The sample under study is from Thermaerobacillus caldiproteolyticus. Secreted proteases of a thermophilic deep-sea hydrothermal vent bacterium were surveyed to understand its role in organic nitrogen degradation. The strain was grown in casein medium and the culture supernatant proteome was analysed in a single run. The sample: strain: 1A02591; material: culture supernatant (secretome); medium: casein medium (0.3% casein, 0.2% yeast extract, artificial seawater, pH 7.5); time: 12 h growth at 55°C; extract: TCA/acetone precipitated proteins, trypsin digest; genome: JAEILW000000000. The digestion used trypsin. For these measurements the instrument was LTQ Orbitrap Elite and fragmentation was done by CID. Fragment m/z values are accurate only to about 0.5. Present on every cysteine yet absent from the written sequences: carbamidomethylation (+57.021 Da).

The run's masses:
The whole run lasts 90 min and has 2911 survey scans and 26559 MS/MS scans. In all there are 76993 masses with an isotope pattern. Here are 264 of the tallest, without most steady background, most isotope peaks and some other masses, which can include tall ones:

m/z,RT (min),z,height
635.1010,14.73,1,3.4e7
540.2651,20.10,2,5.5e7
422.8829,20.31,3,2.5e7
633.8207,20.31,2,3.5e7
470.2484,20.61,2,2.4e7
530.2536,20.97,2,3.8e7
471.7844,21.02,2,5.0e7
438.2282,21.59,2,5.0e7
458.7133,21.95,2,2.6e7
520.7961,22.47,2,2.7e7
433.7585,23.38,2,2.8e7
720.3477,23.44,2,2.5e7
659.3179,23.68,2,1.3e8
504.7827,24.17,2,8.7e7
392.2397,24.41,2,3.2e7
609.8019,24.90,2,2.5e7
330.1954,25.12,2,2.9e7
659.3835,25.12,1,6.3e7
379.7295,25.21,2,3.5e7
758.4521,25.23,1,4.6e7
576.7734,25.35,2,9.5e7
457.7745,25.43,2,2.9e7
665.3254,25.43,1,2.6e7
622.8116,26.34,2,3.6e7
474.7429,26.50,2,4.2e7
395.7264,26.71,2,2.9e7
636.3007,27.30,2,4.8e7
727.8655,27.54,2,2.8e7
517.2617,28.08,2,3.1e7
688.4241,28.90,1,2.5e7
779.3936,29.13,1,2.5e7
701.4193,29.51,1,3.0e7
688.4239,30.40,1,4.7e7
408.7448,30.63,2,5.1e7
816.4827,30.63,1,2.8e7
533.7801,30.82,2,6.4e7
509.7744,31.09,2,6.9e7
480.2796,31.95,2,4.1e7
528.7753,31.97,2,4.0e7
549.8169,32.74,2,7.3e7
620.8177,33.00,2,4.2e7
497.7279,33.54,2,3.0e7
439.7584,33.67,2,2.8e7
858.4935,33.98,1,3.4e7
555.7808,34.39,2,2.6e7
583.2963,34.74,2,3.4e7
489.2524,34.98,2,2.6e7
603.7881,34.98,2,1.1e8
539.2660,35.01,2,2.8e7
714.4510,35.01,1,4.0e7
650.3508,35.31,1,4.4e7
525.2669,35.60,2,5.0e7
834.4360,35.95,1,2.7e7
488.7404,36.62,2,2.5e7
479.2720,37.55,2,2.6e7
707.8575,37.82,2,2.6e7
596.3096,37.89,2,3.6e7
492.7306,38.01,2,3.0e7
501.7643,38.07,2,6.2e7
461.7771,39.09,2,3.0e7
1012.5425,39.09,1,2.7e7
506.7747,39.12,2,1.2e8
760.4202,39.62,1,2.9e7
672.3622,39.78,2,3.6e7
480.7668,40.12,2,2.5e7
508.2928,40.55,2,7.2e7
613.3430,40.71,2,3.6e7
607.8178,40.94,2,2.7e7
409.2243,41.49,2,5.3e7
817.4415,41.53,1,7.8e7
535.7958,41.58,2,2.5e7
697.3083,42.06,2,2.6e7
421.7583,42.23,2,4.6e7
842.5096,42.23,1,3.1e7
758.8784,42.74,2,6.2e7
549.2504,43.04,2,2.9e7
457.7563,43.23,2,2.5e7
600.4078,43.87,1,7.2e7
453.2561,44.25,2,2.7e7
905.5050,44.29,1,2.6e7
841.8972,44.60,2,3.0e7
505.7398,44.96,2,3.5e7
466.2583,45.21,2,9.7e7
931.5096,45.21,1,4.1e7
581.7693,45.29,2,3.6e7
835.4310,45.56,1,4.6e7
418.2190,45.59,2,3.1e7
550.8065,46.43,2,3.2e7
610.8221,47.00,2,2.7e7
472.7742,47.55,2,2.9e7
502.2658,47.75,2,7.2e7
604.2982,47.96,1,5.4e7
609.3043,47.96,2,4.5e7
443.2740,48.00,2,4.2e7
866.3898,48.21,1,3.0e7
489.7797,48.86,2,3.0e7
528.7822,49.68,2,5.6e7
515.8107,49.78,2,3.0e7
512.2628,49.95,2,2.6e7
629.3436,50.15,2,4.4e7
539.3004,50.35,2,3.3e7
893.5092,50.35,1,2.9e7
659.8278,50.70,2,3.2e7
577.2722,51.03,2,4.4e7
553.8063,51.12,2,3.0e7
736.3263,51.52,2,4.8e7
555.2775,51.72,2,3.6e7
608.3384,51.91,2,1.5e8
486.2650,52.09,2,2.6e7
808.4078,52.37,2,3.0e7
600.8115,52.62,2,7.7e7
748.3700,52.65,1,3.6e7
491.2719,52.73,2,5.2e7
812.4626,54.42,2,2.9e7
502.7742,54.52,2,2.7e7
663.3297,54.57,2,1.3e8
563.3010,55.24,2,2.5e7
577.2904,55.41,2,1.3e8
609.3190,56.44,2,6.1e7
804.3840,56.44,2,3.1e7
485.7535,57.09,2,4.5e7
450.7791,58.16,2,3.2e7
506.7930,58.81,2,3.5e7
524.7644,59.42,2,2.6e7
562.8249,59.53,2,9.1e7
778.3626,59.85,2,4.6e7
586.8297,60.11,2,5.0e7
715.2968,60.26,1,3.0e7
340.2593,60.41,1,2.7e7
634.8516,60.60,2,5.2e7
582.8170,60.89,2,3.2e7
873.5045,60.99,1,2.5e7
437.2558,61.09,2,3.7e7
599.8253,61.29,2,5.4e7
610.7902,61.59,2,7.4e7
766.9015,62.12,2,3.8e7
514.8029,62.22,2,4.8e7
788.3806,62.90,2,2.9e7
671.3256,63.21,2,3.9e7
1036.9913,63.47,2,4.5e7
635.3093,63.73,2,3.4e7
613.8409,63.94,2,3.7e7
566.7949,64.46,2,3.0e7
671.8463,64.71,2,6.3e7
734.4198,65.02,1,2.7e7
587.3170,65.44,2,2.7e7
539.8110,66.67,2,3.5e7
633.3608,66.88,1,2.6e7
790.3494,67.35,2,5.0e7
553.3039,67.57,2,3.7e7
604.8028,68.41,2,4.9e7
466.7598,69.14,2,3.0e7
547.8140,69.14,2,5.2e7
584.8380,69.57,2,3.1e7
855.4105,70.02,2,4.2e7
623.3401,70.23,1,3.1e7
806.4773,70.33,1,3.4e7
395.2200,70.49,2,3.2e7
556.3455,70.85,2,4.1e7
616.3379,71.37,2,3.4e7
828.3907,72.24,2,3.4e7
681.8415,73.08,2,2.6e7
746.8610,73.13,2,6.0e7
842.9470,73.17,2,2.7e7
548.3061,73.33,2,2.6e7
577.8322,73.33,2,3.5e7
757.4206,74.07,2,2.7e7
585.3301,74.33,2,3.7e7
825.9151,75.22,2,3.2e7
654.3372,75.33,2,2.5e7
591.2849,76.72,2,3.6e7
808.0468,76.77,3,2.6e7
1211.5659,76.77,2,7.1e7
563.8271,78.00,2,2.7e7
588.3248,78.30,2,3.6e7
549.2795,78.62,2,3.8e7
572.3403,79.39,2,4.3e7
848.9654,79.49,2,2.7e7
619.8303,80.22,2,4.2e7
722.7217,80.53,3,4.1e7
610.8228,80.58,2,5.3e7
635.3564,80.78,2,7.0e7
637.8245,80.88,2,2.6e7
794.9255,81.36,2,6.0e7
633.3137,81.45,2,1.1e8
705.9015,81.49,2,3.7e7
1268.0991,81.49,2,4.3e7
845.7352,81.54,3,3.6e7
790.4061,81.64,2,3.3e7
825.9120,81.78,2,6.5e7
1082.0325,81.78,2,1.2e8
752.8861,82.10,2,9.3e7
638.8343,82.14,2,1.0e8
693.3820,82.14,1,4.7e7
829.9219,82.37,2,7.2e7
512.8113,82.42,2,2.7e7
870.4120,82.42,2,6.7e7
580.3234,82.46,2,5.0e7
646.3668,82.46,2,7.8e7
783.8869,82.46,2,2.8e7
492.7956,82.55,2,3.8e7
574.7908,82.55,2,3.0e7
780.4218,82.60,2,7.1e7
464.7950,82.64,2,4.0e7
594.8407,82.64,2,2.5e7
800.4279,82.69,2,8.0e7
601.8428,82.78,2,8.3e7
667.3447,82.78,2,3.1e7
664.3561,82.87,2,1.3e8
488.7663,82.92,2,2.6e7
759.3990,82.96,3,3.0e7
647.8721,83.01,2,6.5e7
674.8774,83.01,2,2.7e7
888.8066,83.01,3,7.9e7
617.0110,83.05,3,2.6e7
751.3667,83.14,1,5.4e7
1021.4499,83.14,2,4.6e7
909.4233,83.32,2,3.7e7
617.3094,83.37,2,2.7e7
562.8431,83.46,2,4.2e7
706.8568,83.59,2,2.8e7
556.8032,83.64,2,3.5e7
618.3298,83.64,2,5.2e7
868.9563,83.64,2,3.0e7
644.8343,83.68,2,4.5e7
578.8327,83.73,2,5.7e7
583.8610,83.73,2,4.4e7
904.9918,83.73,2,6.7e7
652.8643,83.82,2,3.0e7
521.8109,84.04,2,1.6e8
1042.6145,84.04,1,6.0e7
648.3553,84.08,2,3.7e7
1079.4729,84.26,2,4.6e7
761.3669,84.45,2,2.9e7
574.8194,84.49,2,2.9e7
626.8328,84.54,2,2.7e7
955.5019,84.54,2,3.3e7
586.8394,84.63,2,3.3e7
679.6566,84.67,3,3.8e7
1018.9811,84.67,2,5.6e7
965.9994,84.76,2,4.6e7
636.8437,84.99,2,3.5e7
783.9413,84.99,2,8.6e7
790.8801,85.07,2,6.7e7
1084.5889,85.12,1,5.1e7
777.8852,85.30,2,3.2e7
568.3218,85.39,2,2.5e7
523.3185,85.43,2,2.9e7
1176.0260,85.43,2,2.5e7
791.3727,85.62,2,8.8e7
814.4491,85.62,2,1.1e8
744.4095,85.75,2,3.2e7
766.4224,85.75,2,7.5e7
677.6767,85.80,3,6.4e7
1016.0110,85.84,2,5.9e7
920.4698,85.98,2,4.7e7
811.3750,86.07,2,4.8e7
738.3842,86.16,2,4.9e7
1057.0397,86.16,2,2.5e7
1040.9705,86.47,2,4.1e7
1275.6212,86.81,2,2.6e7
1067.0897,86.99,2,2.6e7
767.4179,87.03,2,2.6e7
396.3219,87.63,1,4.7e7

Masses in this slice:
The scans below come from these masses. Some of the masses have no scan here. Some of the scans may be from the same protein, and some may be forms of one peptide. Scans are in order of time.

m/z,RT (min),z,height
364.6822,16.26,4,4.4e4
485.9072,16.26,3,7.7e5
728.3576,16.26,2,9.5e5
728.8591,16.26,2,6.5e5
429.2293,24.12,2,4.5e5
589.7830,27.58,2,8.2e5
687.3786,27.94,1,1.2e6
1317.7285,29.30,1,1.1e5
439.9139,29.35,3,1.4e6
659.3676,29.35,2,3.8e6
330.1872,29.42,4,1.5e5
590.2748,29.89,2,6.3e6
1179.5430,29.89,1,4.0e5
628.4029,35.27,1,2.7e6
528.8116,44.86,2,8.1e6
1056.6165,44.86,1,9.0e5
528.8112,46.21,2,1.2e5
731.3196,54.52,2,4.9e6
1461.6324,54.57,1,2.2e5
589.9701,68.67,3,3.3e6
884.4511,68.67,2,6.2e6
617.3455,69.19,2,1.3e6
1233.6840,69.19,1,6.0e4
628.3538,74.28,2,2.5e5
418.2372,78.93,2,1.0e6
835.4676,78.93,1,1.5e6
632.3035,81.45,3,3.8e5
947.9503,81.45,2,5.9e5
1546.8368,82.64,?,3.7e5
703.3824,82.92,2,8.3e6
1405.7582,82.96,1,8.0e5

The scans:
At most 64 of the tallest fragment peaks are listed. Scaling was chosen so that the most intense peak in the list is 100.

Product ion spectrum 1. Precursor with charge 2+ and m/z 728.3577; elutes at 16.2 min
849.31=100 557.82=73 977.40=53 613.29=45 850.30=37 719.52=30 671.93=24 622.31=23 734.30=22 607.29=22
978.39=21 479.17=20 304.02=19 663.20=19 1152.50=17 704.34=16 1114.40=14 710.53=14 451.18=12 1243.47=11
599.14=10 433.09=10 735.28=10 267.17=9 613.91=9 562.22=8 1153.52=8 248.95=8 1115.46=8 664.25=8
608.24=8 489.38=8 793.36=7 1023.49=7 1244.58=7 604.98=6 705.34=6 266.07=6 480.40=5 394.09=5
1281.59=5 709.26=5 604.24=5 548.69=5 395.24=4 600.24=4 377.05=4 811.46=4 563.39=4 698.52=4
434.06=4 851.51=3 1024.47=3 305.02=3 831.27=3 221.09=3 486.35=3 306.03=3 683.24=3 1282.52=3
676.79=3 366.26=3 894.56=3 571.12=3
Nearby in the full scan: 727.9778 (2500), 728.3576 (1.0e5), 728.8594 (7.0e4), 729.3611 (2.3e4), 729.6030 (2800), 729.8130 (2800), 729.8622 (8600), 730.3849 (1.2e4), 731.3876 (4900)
Ions assigned:
  304.02 y2+ +ER
  433.09 y3+ +E
  562.22 y4+ +E
  663.20 y5+ +T
  734.30 y6+ +A
  849.31 y7+ +D
  977.40 y8+ +K
  1114.40 y9+ +H
  557.82 y9++
  1243.47 y10+ +E
  622.31 y10++
  671.93 y11++ +V
  479.17 b4+
  607.29 b5+ +K
  793.36 b7+ +DA
  1023.49 b9+ +TE
  1152.50 b10+ +E
  1281.59 b11+ +E
  831.27 y7-H2O+
  613.29 y10-H2O++
  704.34 b6-H2O+
  451.18 a4+
  719.52 precursor-H2O++
  434.06 y3+ isotope
  563.39 y4+ isotope
  608.24 b5+ isotope
  664.25 y5+ isotope
  735.28 y6+ isotope
  850.30 y7+ isotope
  978.39 y8+ isotope
  1024.47 b9+ isotope
  1115.46 y9+ isotope
  1153.52 b10+ isotope
  1244.58 y10+ isotope
  1282.52 b11+ isotope
Possible identities:
1) IVEHKDATEEER, 0.99
Protein: Bifunctional protein GlmU (glmU, A0A7V9ZA05, Thermaerobacillus caldiproteolyticus)

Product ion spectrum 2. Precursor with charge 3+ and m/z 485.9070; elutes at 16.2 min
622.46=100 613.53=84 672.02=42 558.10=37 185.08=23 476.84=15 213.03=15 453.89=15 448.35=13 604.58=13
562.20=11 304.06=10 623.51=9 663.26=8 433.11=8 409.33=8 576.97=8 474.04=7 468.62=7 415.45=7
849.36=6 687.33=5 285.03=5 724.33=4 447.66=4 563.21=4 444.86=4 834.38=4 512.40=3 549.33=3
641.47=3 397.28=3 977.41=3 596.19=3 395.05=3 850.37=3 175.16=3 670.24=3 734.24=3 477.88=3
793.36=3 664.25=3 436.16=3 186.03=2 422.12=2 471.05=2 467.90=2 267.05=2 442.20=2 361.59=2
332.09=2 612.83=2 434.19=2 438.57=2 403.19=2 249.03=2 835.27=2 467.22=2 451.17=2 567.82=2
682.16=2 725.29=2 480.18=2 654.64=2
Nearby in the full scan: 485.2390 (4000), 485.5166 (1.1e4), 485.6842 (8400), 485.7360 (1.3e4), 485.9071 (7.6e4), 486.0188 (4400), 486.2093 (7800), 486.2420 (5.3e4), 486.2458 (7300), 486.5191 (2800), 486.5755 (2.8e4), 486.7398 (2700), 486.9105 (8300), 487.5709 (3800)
The same neutral mass as scan 1, at another charge and at about the same time. Recurring here: scan 1's y4+, y5+, y6+, y7+, y8+, y9++, y10++ and y11++.
Ions assigned:
  175.16 y1+ +R
  304.06 y2+ +E
  433.11 y3+ +E
  562.20 y4+ +E
  663.26 y5+ +T
  332.09 y5++
  734.24 y6+ +A
  849.36 y7+ +D
  977.41 y8+ +K
  558.10 y9++ +H
  622.46 y10++ +E
  672.02 y11++ +V
  213.03 b2+ +IV
  361.59 b6++
  793.36 b7+ +A
  397.28 b7++
  447.66 b8++ +T
  512.40 b9++ +E
  576.97 b10++ +E
  641.47 b11++ +E
  185.08 a2+
  434.19 y3+ isotope
  563.21 y4+ isotope
  664.25 y5+ isotope
  850.37 y7+ isotope
Possible identities:
1) IVEHKDATEEER, 0.99
Protein: Bifunctional protein GlmU (glmU, A0A7V9ZA05, Thermaerobacillus caldiproteolyticus)

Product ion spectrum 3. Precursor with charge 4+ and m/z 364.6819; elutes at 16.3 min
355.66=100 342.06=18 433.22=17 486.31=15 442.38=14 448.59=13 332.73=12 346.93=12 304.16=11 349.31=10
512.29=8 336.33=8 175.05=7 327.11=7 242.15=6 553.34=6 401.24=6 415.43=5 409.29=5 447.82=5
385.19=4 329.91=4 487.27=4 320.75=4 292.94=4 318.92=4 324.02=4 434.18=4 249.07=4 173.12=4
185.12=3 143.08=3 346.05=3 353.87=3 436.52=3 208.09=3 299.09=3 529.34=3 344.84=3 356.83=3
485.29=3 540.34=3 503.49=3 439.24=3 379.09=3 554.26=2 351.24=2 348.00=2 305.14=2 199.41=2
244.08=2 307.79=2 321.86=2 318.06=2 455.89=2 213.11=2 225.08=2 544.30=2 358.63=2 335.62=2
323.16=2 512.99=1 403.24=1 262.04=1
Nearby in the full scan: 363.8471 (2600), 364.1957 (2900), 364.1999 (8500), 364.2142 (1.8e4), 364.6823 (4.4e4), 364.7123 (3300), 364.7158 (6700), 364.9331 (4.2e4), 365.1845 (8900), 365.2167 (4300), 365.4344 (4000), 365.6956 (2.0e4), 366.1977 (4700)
Same neutral mass as scan 2, in a different charge state and at about the same time. Shared peaks include scan 2's b9++, y1+, y2+ and y3+.
Ions assigned:
  175.05 y1+ +R
  304.16 y2+ +E
  433.22 y3+ +E
  448.59 y11+++
  512.29 b9++
  342.06 b3+ or b9+++
  434.18 y3+ isotope
Possible identities:
1) IVEHKDATEEER, 0.95
Protein: Bifunctional protein GlmU (glmU, A0A7V9ZA05, Thermaerobacillus caldiproteolyticus)

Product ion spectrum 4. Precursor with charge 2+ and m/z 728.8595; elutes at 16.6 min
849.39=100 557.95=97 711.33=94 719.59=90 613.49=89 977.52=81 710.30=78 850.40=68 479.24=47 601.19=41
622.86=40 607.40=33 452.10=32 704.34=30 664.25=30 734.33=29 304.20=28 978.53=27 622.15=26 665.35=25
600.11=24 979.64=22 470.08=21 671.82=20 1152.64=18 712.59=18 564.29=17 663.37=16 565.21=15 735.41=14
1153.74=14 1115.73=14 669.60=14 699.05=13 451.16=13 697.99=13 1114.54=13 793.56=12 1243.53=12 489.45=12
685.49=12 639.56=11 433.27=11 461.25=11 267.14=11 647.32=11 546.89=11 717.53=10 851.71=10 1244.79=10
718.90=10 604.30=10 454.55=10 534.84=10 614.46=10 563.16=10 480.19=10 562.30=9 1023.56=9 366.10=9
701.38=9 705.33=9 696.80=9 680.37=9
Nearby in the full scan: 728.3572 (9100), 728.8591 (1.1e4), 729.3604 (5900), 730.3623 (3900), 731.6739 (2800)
Ions assigned:
  304.20 y2+ +ER
  433.27 y3+ +E
  562.30 y4+ +E
  663.37 y5+ +T
  734.33 y6+ +A
  849.39 y7+ +D
  977.52 y8+ +K
  489.45 y8++
  1114.54 y9+ +H
  557.95 y9++
  1243.53 y10+ +E
  671.82 y11++ +V
  479.24 b4+
  607.40 b5+ +K
  793.56 b7+ +DA
  1023.56 b9+ +TE
  1152.64 b10+ +E
  461.25 b4-H2O+
  704.34 b6-H2O+
  719.59 precursor-H2O++
  480.19 b4+ isotope
  705.33 b6-H2O+ isotope
  735.41 y6+ isotope
  850.40 y7+ isotope
  978.53 y8+ isotope
  1153.74 b10+ isotope
Possible identities:
1) IVEHKDATEEER as its M+1 isotope, 0.99
Protein: Bifunctional protein GlmU (glmU, A0A7V9ZA05, Thermaerobacillus caldiproteolyticus)

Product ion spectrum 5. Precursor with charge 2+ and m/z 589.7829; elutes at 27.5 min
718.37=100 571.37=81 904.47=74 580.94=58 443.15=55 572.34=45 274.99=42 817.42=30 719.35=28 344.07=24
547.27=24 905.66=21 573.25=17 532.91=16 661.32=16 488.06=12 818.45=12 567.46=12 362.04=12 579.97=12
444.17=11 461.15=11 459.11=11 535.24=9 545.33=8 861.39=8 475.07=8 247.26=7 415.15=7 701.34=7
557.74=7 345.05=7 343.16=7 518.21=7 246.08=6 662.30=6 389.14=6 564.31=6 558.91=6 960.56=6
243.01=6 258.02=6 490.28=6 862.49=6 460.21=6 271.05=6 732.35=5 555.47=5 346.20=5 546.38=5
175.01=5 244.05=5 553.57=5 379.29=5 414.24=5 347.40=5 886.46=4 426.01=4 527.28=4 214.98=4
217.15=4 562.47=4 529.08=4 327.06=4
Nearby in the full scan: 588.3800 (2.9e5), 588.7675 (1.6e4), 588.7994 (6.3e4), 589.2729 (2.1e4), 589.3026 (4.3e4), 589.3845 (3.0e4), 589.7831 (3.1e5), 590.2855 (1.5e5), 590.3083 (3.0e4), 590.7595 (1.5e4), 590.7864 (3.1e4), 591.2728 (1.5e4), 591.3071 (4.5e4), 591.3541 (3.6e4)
Ions assigned:
  175.01 y1+ +R
  389.14 y3+ +TI
  490.28 y4+ +T
  547.27 y5+ +G
  661.32 y6+ +N
  718.37 y7+ +G
  817.42 y8+ +V
  904.47 y9+ +S
  532.91 y10++ +C
  274.99 b2+ +NC
  362.04 b3+ +S
  461.15 b4+ +V
  518.21 b5+ +G
  271.05 y2-NH3+
  701.34 y7-NH3+
  886.46 y9-H2O+
  258.02 b2-NH3+
  344.07 b3-H2O+
  443.15 b4-H2O+
  580.94 precursor-H2O++
  662.30 y6+ isotope
  719.35 y7+ isotope
  818.45 y8+ isotope
  905.66 y9+ isotope
Possible identities:
1) NCSVGNGTTIR, 0.99
Protein: Bifunctional protein GlmU (glmU, A0A7V9ZA05, Thermaerobacillus caldiproteolyticus)

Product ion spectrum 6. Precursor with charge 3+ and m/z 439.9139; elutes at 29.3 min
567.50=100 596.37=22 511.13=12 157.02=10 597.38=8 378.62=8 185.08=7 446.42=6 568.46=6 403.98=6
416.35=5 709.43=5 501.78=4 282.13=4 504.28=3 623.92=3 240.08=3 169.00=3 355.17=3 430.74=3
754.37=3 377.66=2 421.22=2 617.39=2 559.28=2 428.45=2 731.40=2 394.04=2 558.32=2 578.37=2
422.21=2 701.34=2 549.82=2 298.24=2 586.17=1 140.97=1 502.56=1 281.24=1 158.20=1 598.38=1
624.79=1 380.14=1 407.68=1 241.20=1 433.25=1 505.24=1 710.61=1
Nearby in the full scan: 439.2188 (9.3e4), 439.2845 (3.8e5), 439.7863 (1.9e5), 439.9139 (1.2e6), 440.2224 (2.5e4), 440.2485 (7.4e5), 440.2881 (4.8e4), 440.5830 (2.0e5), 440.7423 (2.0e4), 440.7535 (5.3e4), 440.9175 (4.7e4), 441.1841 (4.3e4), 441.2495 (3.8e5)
Ions assigned:
  504.28 y5+
  617.39 y6+ +L
  754.37 y7+ +H
  377.66 y7++
  446.42 y8++ +H
  511.13 y9++ +E
  567.50 y10++ +L
  623.92 y11++ +L
  185.08 b2+ +AL
  501.78 y9-H2O++
  157.02 a2+
  505.24 y5+ isotope
Possible identities:
1) ALLEHHLATNAK, 0.99
Protein: Bifunctional protein GlmU (glmU, A0A7V9ZA05, Thermaerobacillus caldiproteolyticus)

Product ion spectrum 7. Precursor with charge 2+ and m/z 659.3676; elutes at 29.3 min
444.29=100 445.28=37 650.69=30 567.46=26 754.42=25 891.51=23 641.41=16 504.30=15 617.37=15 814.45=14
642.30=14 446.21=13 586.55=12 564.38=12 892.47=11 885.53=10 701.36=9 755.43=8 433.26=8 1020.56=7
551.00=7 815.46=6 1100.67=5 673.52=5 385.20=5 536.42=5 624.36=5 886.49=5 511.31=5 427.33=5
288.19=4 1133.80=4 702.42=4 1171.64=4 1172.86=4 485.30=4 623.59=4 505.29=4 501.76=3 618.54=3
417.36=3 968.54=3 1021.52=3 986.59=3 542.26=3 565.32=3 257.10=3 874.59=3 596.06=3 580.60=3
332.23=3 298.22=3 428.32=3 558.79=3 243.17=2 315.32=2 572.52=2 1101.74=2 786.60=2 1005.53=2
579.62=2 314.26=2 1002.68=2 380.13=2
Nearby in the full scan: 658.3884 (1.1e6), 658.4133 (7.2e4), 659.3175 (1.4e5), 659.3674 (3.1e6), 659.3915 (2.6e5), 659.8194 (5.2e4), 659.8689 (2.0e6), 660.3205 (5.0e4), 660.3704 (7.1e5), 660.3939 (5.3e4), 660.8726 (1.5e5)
Same neutral mass as scan 6, in a different charge state and at about the same time. The peaks in common include that scan's y5+, y6+, y7+ and y10++.
Ions assigned:
  332.23 y3+ +NAK
  433.26 y4+ +T
  504.30 y5+ +A
  617.37 y6+ +L
  754.42 y7+ +H
  891.51 y8+ +H
  1020.56 y9+ +E
  567.46 y10++ +L
  298.22 b3+ +ALL
  427.33 b4+ +E
  564.38 b5+ +H
  701.36 b6+ +H
  814.45 b7+ +L
  885.53 b8+ +A
  986.59 b9+ +T
  1100.67 b10+ +N
  1171.64 b11+ +A
  586.55 b11++
  314.26 y3-H2O+
  968.54 b9-H2O+
  536.42 a5+
  650.69 precursor-H2O++
  505.29 y5+ isotope
  565.32 b5+ isotope
  618.54 y6+ isotope
  702.42 b6+ isotope
  755.43 y7+ isotope
  815.46 b7+ isotope
  886.49 b8+ isotope
  892.47 y8+ isotope
  1021.52 y9+ isotope
  1101.74 b10+ isotope
Possible identities:
1) ALLEHHLATNAK, 0.99
Protein: Bifunctional protein GlmU (glmU, A0A7V9ZA05, Thermaerobacillus caldiproteolyticus)

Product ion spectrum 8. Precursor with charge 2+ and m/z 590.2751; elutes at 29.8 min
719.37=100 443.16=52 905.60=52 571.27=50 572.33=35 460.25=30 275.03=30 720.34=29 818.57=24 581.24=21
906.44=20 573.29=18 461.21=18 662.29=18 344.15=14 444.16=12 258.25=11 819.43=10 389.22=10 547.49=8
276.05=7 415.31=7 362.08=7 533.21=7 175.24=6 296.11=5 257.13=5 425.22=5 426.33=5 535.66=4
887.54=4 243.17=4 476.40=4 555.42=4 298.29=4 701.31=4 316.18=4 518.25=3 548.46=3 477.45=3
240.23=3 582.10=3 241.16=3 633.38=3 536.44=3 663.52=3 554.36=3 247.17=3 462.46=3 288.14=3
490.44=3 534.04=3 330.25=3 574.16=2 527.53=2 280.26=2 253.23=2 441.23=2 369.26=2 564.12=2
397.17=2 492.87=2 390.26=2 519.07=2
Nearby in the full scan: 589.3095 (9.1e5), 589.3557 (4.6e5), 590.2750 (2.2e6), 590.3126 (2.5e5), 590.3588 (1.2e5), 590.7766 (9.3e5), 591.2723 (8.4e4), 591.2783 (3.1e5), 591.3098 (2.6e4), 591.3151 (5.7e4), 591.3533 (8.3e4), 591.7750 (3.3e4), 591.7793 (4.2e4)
Against scan 5, this peptide measures about 0.98 Da heavier. Shared peaks include that scan's b2+, b3+, b5+, y1+, y3+, y4+ and y5+.
Ions assigned:
  175.24 y1+ +R
  288.14 y2+ +I
  389.22 y3+ +T
  490.44 y4+ +T
  547.49 y5+ +G
  662.29 y6+ +N[+0.9840]
  719.37 y7+ +G
  818.57 y8+ +V
  905.60 y9+ +S
  275.03 b2+ +NC
  362.08 b3+ +S
  518.25 b5+ +VG
  633.38 b6+ +N[+0.9840]
  701.31 y7-H2O+
  887.54 y9-H2O+
  257.13 b2-H2O+
  258.25 b2-NH3+
  344.15 b3-H2O+
  443.16 b4-H2O+
  247.17 a2+
  581.24 precursor-H2O++
  390.26 y3+ isotope
  548.46 y5+ isotope
  720.34 y7+ isotope
  819.43 y8+ isotope
  906.44 y9+ isotope
Possible identities:
1) NCSVGN[+0.9840]GTTIR, 0.99
Protein: Bifunctional protein GlmU (glmU, A0A7V9ZA05, Thermaerobacillus caldiproteolyticus)

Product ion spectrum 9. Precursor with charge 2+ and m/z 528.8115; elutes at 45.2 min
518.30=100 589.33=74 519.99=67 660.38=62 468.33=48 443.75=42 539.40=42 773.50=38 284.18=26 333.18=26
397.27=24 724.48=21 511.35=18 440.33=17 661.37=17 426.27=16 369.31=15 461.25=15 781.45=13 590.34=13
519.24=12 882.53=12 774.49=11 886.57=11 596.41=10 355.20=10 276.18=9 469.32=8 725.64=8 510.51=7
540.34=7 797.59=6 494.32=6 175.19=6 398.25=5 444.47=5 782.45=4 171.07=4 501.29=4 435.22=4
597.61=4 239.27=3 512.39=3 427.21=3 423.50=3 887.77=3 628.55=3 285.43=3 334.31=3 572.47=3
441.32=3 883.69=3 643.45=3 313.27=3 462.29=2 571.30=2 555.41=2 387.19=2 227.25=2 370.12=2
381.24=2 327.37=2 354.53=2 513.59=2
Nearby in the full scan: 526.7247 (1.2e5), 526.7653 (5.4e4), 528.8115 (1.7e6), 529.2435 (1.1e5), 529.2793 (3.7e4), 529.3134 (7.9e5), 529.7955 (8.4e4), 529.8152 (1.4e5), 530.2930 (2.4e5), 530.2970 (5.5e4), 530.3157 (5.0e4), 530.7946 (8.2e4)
Ions assigned:
  175.19 y1+ +R
  276.18 y2+ +T
  333.18 y3+ +G
  461.25 y4+ +Q
  518.30 y5+ +G
  589.33 y6+ +A
  660.38 y7+ +A
  773.50 y8+ +L
  387.19 y8++
  886.57 y9+ +I
  443.75 y9++
  171.07 b2+ +AV
  284.18 b3+ +I
  397.27 b4+ +L
  468.33 b5+ +A
  539.40 b6+ +A
  596.41 b7+ +G
  724.48 b8+ +Q
  781.45 b9+ +G
  882.53 b10+ +T
  501.29 y5-NH3+
  571.30 y6-H2O+
  369.31 a4+
  440.33 a5+
  511.35 a6+
  519.99 precursor-H2O++
  398.25 b4+ isotope
  462.29 y4+ isotope
  469.32 b5+ isotope
  519.24 y5+ isotope
  540.34 b6+ isotope
  590.34 y6+ isotope
  597.61 b7+ isotope
  661.37 y7+ isotope
  725.64 b8+ isotope
  774.49 y8+ isotope
  782.45 b9+ isotope
  883.69 b10+ isotope
Possible identities:
1) AVILAAGQGTR, 0.99
Protein: Bifunctional protein GlmU (glmU, A0A7V9ZA05, Thermaerobacillus caldiproteolyticus)

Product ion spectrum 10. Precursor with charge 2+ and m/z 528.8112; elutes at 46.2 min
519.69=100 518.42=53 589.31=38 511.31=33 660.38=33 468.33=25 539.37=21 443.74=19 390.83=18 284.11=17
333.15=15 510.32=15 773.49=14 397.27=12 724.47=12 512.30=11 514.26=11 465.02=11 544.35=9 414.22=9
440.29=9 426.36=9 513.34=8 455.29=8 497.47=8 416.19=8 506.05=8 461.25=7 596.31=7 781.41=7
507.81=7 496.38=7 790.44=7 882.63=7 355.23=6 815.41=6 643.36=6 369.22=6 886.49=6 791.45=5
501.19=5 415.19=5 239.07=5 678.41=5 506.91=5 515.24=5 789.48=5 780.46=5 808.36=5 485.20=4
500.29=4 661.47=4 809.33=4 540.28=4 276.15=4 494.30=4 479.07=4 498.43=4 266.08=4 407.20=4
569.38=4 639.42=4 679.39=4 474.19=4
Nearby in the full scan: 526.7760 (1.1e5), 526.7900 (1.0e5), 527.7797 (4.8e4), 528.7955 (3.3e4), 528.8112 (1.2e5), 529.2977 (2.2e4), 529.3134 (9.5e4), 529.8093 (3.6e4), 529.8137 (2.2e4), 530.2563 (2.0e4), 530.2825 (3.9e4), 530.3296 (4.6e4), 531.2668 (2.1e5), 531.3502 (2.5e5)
The same precursor as scan 9. Recurring here: that scan's y3+, y4+, y5+, y6+, y7+, y8+, y9+ and y9++.
Ions assigned:
  276.15 y2+ +TR
  333.15 y3+ +G
  461.25 y4+ +Q
  518.42 y5+ +G
  589.31 y6+ +A
  660.38 y7+ +A
  773.49 y8+ +L
  886.49 y9+ +I
  443.74 y9++
  284.11 b3+ +AVI
  397.27 b4+ +L
  468.33 b5+ +A
  539.37 b6+ +A
  596.31 b7+ +G
  724.47 b8+ +Q
  781.41 b9+ +G
  882.63 b10+ +T
  500.29 y5-H2O+
  643.36 y7-NH3+
  369.22 a4+
  440.29 a5+
  519.69 precursor-H2O++
  540.28 b6+ isotope
  661.47 y7+ isotope
Possible identities:
1) AVILAAGQGTR, 0.99
Protein: Bifunctional protein GlmU (glmU, A0A7V9ZA05, Thermaerobacillus caldiproteolyticus)

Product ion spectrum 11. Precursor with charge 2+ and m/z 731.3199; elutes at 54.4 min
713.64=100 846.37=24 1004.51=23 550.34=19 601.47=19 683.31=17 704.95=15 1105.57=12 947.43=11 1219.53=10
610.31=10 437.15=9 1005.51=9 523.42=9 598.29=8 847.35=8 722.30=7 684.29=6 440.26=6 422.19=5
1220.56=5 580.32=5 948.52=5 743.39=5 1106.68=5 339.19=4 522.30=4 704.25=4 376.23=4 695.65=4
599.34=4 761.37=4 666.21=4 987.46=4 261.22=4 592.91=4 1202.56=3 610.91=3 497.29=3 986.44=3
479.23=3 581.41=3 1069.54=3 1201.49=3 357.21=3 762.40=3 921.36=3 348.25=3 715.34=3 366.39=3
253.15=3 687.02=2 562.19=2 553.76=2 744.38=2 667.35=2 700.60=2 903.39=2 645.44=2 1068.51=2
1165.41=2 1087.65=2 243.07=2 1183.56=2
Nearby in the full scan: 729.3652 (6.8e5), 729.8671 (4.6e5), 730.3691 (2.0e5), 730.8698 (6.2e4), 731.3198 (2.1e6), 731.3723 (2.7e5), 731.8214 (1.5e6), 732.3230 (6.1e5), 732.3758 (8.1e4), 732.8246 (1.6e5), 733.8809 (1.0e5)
Ions assigned:
  261.22 y2+ +NK
  376.23 y3+ +D
  523.42 y4+ +F
  683.31 y5+ +C
  846.37 y6+ +Y
  947.43 y7+ +T
  1004.51 y8+ +G
  1105.57 y9+ +T
  1219.53 y10+ +N
  610.31 y10++
  357.21 b3+ +EIN
  666.21 y5-NH3+
  986.44 y8-H2O+
  987.46 y8-NH3+
  1202.56 y10-NH3+
  601.47 y10-H2O++
  339.19 b3-H2O+
  440.26 b4-H2O+
  497.29 b5-H2O+
  598.29 b6-H2O+
  761.37 b7-H2O+
  921.36 b8-H2O+
  1068.51 b9-H2O+
  1069.54 b9-NH3+
  1183.56 b10-H2O+
  722.30 precursor-H2O++
  684.29 y5+ isotope
  847.35 y6+ isotope
  948.52 y7+ isotope
  1005.51 y8+ isotope
  1106.68 y9+ isotope
  1220.56 y10+ isotope
Possible identities:
1) EINTGTYCFDNK, 0.99
Protein: Bifunctional protein GlmU (glmU, A0A7V9ZA05, Thermaerobacillus caldiproteolyticus)

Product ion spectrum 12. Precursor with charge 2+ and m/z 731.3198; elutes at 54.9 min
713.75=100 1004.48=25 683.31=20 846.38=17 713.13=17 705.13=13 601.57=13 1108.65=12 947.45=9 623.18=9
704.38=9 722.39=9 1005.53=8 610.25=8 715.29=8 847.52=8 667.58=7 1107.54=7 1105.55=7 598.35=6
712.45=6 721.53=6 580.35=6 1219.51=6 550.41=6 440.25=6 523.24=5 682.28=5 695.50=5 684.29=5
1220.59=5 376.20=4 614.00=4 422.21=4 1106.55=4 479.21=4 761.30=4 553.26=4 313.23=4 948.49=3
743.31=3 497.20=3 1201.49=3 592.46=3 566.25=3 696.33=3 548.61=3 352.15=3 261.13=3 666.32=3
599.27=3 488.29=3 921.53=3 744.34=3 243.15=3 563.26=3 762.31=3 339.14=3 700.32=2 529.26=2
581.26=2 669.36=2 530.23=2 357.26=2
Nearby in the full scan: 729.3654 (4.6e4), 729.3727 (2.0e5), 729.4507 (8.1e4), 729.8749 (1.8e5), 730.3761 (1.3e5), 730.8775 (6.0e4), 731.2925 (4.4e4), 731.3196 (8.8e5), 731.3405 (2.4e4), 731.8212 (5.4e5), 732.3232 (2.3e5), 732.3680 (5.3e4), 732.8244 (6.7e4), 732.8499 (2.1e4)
Same precursor as scan 11. Recurring here: that scan's y4+, y5+, y6+, y7+, y8+, y9+, y10+ and y10++.
Ions assigned:
  261.13 y2+ +NK
  376.20 y3+ +D
  523.24 y4+ +F
  683.31 y5+ +C
  846.38 y6+ +Y
  947.45 y7+ +T
  1004.48 y8+ +G
  1105.55 y9+ +T
  553.26 y9++
  1219.51 y10+ +N
  610.25 y10++
  357.26 b3+ +EIN
  666.32 y5-NH3+
  339.14 b3-H2O+
  440.25 b4-H2O+
  497.20 b5-H2O+
  598.35 b6-H2O+
  761.30 b7-H2O+
  722.39 precursor-H2O++
  684.29 y5+ isotope
  847.52 y6+ isotope
  948.49 y7+ isotope
  1005.53 y8+ isotope
  1106.55 y9+ isotope
  1220.59 y10+ isotope
Possible identities:
1) EINTGTYCFDNK, 0.99
Protein: Bifunctional protein GlmU (glmU, A0A7V9ZA05, Thermaerobacillus caldiproteolyticus)

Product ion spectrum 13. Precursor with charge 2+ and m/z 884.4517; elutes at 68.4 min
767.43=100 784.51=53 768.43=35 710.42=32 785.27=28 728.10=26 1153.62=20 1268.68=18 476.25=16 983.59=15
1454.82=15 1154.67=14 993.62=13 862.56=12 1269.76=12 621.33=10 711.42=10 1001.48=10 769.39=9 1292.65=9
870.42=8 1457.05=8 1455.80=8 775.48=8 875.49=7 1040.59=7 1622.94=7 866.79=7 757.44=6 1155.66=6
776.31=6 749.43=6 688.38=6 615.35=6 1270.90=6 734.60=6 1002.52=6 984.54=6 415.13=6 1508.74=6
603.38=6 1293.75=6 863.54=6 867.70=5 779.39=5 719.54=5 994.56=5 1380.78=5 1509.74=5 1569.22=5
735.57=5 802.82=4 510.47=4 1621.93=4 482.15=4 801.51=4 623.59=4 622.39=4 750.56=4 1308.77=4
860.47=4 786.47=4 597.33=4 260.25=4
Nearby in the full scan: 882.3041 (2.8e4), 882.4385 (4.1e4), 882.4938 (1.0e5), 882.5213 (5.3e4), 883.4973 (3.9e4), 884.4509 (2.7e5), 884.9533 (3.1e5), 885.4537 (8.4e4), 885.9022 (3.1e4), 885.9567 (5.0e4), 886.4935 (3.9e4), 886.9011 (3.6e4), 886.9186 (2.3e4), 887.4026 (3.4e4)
Ions assigned:
  260.25 y2+ +IK
  476.25 y4+ +SE
  710.42 y6+ +PH
  767.43 y7+ +G
  993.62 y9+ +II
  1153.62 y10+ +C
  1268.68 y11+ +D
  1454.82 y13+ +GE
  728.10 y13++
  784.51 y14++ +I
  615.35 b6+
  1001.48 b9+ +CII
  1292.65 b12+ +GPH
  1508.74 b14+ +SE
  1621.93 b15+ +I
  749.43 y7-H2O+
  862.56 y8-H2O+
  482.15 b5-H2O+
  597.33 b6-H2O+
  757.44 b7-H2O+
  870.42 b8-H2O+
  983.59 b9-H2O+
  1040.59 b10-H2O+
  860.47 a8+
  775.48 b7+ or y14-H2O++
  875.49 precursor-H2O++
  711.42 y6+ isotope
  750.56 y7-H2O+ isotope
  768.43 y7+ isotope
  994.56 y9+ isotope
  1002.52 b9+ isotope
  1154.67 y10+ isotope
  1269.76 y11+ isotope
  1293.75 b12+ isotope
  1455.80 y13+ isotope
  1509.74 b14+ isotope
Possible identities:
1) TVIGEDCIIGPHSEIK, 0.99
Protein: Bifunctional protein GlmU (glmU, A0A7V9ZA05, Thermaerobacillus caldiproteolyticus)

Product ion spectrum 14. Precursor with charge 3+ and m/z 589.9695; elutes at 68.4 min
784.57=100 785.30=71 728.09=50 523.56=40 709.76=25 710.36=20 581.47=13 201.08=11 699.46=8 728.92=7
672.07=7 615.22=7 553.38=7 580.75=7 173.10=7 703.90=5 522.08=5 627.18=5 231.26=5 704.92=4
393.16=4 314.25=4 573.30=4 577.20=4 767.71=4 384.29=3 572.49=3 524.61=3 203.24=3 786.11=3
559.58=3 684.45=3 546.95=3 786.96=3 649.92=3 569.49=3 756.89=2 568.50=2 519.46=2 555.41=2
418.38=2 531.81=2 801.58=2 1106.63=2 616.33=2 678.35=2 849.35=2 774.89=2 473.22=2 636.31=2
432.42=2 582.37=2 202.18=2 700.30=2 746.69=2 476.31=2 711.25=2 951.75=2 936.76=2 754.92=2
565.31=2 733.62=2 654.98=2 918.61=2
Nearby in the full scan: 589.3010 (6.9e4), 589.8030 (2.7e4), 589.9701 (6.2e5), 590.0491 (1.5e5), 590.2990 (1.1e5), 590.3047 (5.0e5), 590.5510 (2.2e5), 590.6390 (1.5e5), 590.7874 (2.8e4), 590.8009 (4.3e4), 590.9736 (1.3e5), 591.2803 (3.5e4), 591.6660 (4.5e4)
Same neutral mass as scan 13, in a different charge state and at about the same time. Shared peaks include scan 13's b6+, y6+, y13++ and y14++.
Ions assigned:
  710.36 y6+
  384.29 y7++ +G
  577.20 y10++ +CII
  699.46 y12++ +ED
  728.09 y13++ +G
  784.57 y14++ +I
  523.56 y14+++
  201.08 b2+ +TV
  314.25 b3+ +I
  615.22 b6+ +GED
  173.10 a2+
  616.33 b6+ isotope
  711.25 y6+ isotope
Possible identities:
1) TVIGEDCIIGPHSEIK, 0.99
Protein: Bifunctional protein GlmU (glmU, A0A7V9ZA05, Thermaerobacillus caldiproteolyticus)

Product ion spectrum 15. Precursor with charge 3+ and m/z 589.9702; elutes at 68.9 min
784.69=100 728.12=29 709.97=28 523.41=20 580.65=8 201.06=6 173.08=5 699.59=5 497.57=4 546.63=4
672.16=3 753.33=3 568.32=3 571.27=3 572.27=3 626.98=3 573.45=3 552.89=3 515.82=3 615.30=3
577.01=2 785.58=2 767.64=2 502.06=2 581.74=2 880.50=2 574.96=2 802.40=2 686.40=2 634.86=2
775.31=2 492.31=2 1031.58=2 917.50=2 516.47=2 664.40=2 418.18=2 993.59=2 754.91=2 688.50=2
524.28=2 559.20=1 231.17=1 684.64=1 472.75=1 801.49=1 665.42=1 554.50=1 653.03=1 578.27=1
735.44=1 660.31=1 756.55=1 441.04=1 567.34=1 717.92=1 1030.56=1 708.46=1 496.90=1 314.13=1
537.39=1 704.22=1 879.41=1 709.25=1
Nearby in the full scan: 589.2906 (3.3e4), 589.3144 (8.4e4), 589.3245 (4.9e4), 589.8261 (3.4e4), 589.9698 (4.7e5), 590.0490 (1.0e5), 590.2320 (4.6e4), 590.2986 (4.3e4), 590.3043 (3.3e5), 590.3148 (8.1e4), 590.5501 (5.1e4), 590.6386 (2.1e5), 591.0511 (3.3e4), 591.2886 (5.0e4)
The same neutral mass as scan 13, in a different charge state. Recurring here: scan 13's b6+, y6+, y13++ and y14++.
Ions assigned:
  709.97 y6+
  880.50 y8+ +IG
  497.57 y9++ +I
  699.59 y12++ +EDC
  728.12 y13++ +G
  784.69 y14++ +I
  523.41 y14+++
  201.06 b2+ +TV
  615.30 b6+
  568.32 y10-H2O++
  173.08 a2+
Possible identities:
1) TVIGEDCIIGPHSEIK, 0.99
Protein: Bifunctional protein GlmU (glmU, A0A7V9ZA05, Thermaerobacillus caldiproteolyticus)

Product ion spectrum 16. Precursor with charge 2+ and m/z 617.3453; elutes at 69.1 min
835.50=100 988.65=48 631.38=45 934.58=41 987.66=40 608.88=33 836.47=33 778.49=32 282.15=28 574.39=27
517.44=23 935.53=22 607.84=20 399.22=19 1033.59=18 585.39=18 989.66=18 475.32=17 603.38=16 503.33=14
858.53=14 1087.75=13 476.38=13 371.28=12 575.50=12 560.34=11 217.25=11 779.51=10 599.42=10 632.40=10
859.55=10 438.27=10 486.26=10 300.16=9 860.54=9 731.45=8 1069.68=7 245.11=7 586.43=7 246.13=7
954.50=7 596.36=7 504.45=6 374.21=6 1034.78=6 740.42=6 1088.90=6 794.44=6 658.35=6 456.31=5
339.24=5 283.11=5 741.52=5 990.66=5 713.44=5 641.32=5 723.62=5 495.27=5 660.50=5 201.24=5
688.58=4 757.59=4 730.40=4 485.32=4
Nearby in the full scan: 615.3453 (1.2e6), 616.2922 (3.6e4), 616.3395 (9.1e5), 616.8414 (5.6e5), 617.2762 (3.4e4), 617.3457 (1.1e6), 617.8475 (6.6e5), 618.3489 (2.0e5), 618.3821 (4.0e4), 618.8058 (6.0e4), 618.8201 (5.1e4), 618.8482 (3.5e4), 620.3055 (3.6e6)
Ions assigned:
  374.21 y3+ +QVK
  503.33 y4+ +E
  574.39 y5+ +A
  631.38 y6+ +G
  778.49 y7+ +F
  835.50 y8+ +G
  934.58 y9+ +V
  1033.59 y10+ +V
  517.44 y10++
  201.24 b2+ +VT
  300.16 b3+ +V
  399.22 b4+ +V
  456.31 b5+ +G
  603.38 b6+ +F
  660.50 b7+ +G
  731.45 b8+ +A
  860.54 b9+ +E
  988.65 b10+ +Q
  1087.75 b11+ +V
  485.32 y4-H2O+
  486.26 y4-NH3+
  282.15 b3-H2O+
  438.27 b5-H2O+
  585.39 b6-H2O+
  713.44 b8-H2O+
  1069.68 b11-H2O+
  371.28 a4+
  504.45 y4+ isotope
  575.50 y5+ isotope
  632.40 y6+ isotope
  779.51 y7+ isotope
  836.47 y8+ isotope
  935.53 y9+ isotope
  989.66 b10+ isotope
  1034.78 y10+ isotope
  1088.90 b11+ isotope
Possible identities:
1) VTVVGFGAEQVK, 0.99
Protein: Bifunctional protein GlmU (glmU, A0A7V9ZA05, Thermaerobacillus caldiproteolyticus)

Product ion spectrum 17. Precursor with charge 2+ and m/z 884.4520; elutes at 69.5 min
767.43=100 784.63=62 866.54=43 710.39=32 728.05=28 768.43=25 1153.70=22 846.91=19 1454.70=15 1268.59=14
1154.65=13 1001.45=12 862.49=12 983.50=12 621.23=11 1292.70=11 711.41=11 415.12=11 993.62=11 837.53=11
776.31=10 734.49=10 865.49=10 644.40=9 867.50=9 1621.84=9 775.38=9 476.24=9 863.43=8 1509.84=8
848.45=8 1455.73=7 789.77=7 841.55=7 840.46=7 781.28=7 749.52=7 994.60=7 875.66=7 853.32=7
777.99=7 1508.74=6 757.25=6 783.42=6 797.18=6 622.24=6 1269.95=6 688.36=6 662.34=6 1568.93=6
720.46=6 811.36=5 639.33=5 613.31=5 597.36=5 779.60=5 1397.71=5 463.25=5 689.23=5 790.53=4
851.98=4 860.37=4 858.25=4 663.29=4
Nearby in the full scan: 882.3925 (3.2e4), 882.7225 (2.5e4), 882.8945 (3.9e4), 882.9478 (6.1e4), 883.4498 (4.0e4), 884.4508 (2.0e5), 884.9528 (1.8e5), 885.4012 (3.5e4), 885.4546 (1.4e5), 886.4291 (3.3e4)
Same precursor as scan 13. Recurring here: scan 13's y6+, y7+, y9+, y10+, y11+, y13+, y13++ and y14++.
Ions assigned:
  476.24 y4+
  613.31 y5+ +H
  710.39 y6+ +P
  767.43 y7+ +G
  993.62 y9+ +II
  1153.70 y10+ +C
  1268.59 y11+ +D
  1397.71 y12+ +E
  1454.70 y13+ +G
  728.05 y13++
  784.63 y14++ +I
  775.38 b7+
  1001.45 b9+ +II
  1292.70 b12+ +GPH
  1508.74 b14+ +SE
  1621.84 b15+ +I
  749.52 y7-H2O+
  862.49 y8-H2O+
  597.36 b6-H2O+
  757.25 b7-H2O+
  983.50 b9-H2O+
  860.37 a8+
  875.66 precursor-H2O++
  711.41 y6+ isotope
  768.43 y7+ isotope
  863.43 y8-H2O+ isotope
  994.60 y9+ isotope
  1154.65 y10+ isotope
  1455.73 y13+ isotope
Possible identities:
1) TVIGEDCIIGPHSEIK, 0.99
Protein: Bifunctional protein GlmU (glmU, A0A7V9ZA05, Thermaerobacillus caldiproteolyticus)

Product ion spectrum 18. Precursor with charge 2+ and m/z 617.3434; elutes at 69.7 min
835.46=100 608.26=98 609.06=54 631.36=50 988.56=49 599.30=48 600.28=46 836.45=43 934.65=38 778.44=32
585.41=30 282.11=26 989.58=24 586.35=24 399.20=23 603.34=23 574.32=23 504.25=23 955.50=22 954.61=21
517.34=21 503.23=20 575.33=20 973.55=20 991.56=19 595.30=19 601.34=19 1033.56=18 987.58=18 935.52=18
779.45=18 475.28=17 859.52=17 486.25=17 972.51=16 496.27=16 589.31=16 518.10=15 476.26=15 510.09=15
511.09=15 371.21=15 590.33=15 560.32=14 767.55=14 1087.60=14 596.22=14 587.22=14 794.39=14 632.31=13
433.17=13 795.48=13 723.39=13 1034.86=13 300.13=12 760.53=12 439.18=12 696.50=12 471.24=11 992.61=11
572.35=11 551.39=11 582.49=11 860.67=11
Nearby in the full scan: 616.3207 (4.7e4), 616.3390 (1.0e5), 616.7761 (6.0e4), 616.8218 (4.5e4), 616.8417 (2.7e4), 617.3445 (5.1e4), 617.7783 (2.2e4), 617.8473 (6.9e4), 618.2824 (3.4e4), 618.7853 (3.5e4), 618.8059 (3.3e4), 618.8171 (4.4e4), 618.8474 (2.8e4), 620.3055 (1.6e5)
Same precursor as scan 16. The peaks in common include scan 16's y4+, y5+, y6+, y7+, y8+, y9+, y10+ and y10++.
Ions assigned:
  503.23 y4+
  574.32 y5+ +A
  631.36 y6+ +G
  778.44 y7+ +F
  835.46 y8+ +G
  934.65 y9+ +V
  1033.56 y10+ +V
  517.34 y10++
  300.13 b3+ +VTV
  399.20 b4+ +V
  603.34 b6+ +GF
  988.56 b10+
  1087.60 b11+ +V
  486.25 y4-NH3+
  282.11 b3-H2O+
  585.41 b6-H2O+
  371.21 a4+
  608.26 precursor-H2O++
  632.31 y6+ isotope
  779.45 y7+ isotope
  836.45 y8+ isotope
  935.52 y9+ isotope
  989.58 b10+ isotope
Possible identities:
1) VTVVGFGAEQVK, 0.99
Protein: Bifunctional protein GlmU (glmU, A0A7V9ZA05, Thermaerobacillus caldiproteolyticus)

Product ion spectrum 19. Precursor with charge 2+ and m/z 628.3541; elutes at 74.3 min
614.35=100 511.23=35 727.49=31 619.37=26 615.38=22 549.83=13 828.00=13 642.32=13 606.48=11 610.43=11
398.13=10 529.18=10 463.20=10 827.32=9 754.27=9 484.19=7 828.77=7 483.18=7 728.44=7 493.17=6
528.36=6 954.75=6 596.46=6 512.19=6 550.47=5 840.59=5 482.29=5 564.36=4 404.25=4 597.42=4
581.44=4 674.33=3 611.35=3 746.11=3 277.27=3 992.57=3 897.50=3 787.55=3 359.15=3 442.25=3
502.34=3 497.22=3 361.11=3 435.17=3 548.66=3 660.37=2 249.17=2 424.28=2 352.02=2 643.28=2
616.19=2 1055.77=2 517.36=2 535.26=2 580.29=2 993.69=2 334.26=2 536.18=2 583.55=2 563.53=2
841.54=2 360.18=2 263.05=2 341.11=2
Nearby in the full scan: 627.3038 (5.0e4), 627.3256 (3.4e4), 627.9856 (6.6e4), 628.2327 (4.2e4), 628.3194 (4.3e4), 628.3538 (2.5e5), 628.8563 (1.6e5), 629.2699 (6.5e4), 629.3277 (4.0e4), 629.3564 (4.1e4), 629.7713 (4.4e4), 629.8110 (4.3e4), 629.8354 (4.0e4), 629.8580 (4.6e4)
Ions assigned:
  404.25 y3+ +QTR
  517.36 y4+ +I
  614.35 y5+ +P
  727.49 y6+ +L
  840.59 y7+ +L
  897.50 y8+ +G
  359.15 b4+
  529.18 b6+ +GL
  642.32 b7+ +L
  341.11 b4-H2O+
  398.13 b5-H2O+
  511.23 b6-H2O+
  619.37 precursor-H2O++
  512.19 b6-H2O+ isotope
  615.38 y5+ isotope
  643.28 b7+ isotope
  728.44 y6+ isotope
  841.54 y7+ isotope
Possible identities:
1) EATGGLLPIQTR, 0.99
Protein: ABC transporter periplasmic binding protein yphF (HNR31_001794, A0A7W0C013, Thermaerobacillus caldiproteolyticus)

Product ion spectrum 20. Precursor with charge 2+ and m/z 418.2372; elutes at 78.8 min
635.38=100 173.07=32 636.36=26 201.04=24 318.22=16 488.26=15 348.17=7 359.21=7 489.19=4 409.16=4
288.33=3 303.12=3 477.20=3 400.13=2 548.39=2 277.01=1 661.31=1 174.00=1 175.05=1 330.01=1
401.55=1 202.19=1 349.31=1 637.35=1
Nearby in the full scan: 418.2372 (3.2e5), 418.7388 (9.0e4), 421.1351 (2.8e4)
Ions assigned:
  288.33 y2+ +LR
  359.21 y3+ +A
  488.26 y4+ +E
  635.38 y5+ +F
  318.22 y5++
  201.04 b2+ +SL
  348.17 b3+ +F
  477.20 b4+ +E
  661.31 b6+ +AL
  173.07 a2+
  409.16 precursor-H2O++
  489.19 y4+ isotope
  636.36 y5+ isotope
Possible identities:
1) SLFEALR, 0.99
Protein: Bifunctional protein GlmU (glmU, A0A7V9ZA05, Thermaerobacillus caldiproteolyticus)

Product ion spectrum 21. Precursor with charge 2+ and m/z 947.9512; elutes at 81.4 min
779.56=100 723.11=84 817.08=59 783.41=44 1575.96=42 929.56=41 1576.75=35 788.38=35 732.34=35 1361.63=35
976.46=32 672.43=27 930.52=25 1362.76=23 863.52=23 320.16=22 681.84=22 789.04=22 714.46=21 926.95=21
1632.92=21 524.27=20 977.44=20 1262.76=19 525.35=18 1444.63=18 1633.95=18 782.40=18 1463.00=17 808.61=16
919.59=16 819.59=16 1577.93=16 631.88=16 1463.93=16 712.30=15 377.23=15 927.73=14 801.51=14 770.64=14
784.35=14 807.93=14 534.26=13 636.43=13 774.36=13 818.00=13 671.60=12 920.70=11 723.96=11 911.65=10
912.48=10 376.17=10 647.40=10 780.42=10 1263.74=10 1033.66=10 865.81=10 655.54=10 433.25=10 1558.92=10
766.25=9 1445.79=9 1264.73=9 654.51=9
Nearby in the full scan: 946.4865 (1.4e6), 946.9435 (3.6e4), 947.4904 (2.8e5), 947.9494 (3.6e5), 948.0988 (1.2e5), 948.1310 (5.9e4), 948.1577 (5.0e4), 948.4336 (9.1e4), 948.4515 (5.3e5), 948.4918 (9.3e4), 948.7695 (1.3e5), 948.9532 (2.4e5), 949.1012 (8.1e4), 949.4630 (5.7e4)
Ions assigned:
  320.16 y3+ +GPF
  433.25 y4+ +I
  534.26 y5+ +T
  919.59 y9+
  647.40 b6+
  863.52 b8+ +SE
  976.46 b9+ +I
  1033.66 b10+ +G
  1262.76 b12+ +ND
  1361.63 b13+ +V
  1575.96 b15+ +TI
  788.38 b15++
  1632.92 b16+ +G
  817.08 b16++
  377.23 b4-H2O+
  1558.92 b15-NH3+
  920.70 y9+ isotope
  977.44 b9+ isotope
  1263.74 b12+ isotope
  1362.76 b13+ isotope
  1633.95 b16+ isotope
Possible identities:
1) HSVAHDSEIGNDVTIGPF, 0.99
Protein: Bifunctional protein GlmU (glmU, A0A7V9ZA05, Thermaerobacillus caldiproteolyticus)

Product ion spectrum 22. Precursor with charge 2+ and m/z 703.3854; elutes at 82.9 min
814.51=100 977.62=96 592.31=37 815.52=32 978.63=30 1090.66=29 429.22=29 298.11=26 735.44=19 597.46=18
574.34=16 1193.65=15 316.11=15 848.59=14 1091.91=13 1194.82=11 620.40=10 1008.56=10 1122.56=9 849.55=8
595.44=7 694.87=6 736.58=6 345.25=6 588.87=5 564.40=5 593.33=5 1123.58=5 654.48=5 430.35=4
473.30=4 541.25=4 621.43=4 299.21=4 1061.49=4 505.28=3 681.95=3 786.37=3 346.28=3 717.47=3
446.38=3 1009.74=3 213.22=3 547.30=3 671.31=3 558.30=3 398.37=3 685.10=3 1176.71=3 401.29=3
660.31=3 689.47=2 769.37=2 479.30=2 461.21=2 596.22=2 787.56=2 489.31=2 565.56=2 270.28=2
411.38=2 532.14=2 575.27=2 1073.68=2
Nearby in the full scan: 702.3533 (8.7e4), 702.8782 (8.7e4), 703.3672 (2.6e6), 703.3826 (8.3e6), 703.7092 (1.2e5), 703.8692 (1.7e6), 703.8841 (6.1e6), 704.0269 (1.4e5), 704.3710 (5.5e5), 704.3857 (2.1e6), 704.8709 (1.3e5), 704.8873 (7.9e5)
Ions assigned:
  446.38 y4+
  717.47 y7+ +GTI
  814.51 y8+ +P
  977.62 y9+ +Y
  489.31 y9++
  1090.66 y10+ +I
  595.44 y11++ +V
  316.11 b3+ +DTV
  429.22 b4+ +I
  592.31 b5+ +Y
  689.47 b6+ +P
  298.11 b3-H2O+
  411.38 b4-H2O+
  574.34 b5-H2O+
  671.31 b6-H2O+
  401.29 a4+
  564.40 a5+
  430.35 b4+ isotope
  593.33 b5+ isotope
  815.52 y8+ isotope
  978.63 y9+ isotope
Possible identities:
1) DTVIYPGTIIEGK, 0.99
Protein: Bifunctional protein GlmU (glmU, A0A7V9ZA05, Thermaerobacillus caldiproteolyticus)

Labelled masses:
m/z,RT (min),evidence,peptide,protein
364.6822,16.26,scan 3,IVEHKDATEEER,glmU
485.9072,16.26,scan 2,IVEHKDATEEER,glmU
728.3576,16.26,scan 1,IVEHKDATEEER,glmU
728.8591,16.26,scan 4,IVEHKDATEEER as its M+1 isotope,glmU
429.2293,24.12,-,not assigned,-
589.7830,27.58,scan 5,NCSVGNGTTIR,glmU
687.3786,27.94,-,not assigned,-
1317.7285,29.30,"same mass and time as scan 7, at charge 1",ALLEHHLATNAK,glmU
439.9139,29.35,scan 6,ALLEHHLATNAK,glmU
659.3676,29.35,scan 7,ALLEHHLATNAK,glmU
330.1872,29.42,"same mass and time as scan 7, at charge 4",ALLEHHLATNAK,glmU
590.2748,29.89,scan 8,NCSVGN[+0.9840]GTTIR,glmU
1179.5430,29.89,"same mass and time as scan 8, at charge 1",NCSVGN[+0.9840]GTTIR,glmU
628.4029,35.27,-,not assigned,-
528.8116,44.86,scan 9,AVILAAGQGTR,glmU
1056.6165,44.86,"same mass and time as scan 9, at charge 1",AVILAAGQGTR,glmU
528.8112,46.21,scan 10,AVILAAGQGTR,glmU
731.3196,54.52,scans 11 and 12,EINTGTYCFDNK,glmU
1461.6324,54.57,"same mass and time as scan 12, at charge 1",EINTGTYCFDNK,glmU
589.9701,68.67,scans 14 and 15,TVIGEDCIIGPHSEIK,glmU
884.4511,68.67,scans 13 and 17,TVIGEDCIIGPHSEIK,glmU
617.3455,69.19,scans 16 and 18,VTVVGFGAEQVK,glmU
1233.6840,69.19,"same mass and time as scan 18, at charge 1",VTVVGFGAEQVK,glmU
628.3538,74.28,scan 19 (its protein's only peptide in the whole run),EATGGLLPIQTR,ABC transporter periplasmic binding protein yphF (A0A7W0C013) (rests on one peptide)
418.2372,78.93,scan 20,SLFEALR,glmU
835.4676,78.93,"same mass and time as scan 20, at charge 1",SLFEALR,glmU
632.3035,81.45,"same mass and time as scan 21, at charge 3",HSVAHDSEIGNDVTIGPF,glmU
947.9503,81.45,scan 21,HSVAHDSEIGNDVTIGPF,glmU
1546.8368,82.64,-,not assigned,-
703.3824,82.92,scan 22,DTVIYPGTIIEGK,glmU
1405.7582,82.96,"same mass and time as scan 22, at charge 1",DTVIYPGTIIEGK,glmU

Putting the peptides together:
- Scans 1, 2, 3, 4, 5, 6, 7, 8, 9, 10, 11, 12, 13, 14, 15, 16, 17, 18, 20, 21 and 22: 10 peptides of Bifunctional protein GlmU (glmU, A0A7V9ZA05, Thermaerobacillus caldiproteolyticus). These scans cover residues 6-16, 50-61, 114-125, 153-164, 168-186 and 272-329 of its 459 residues.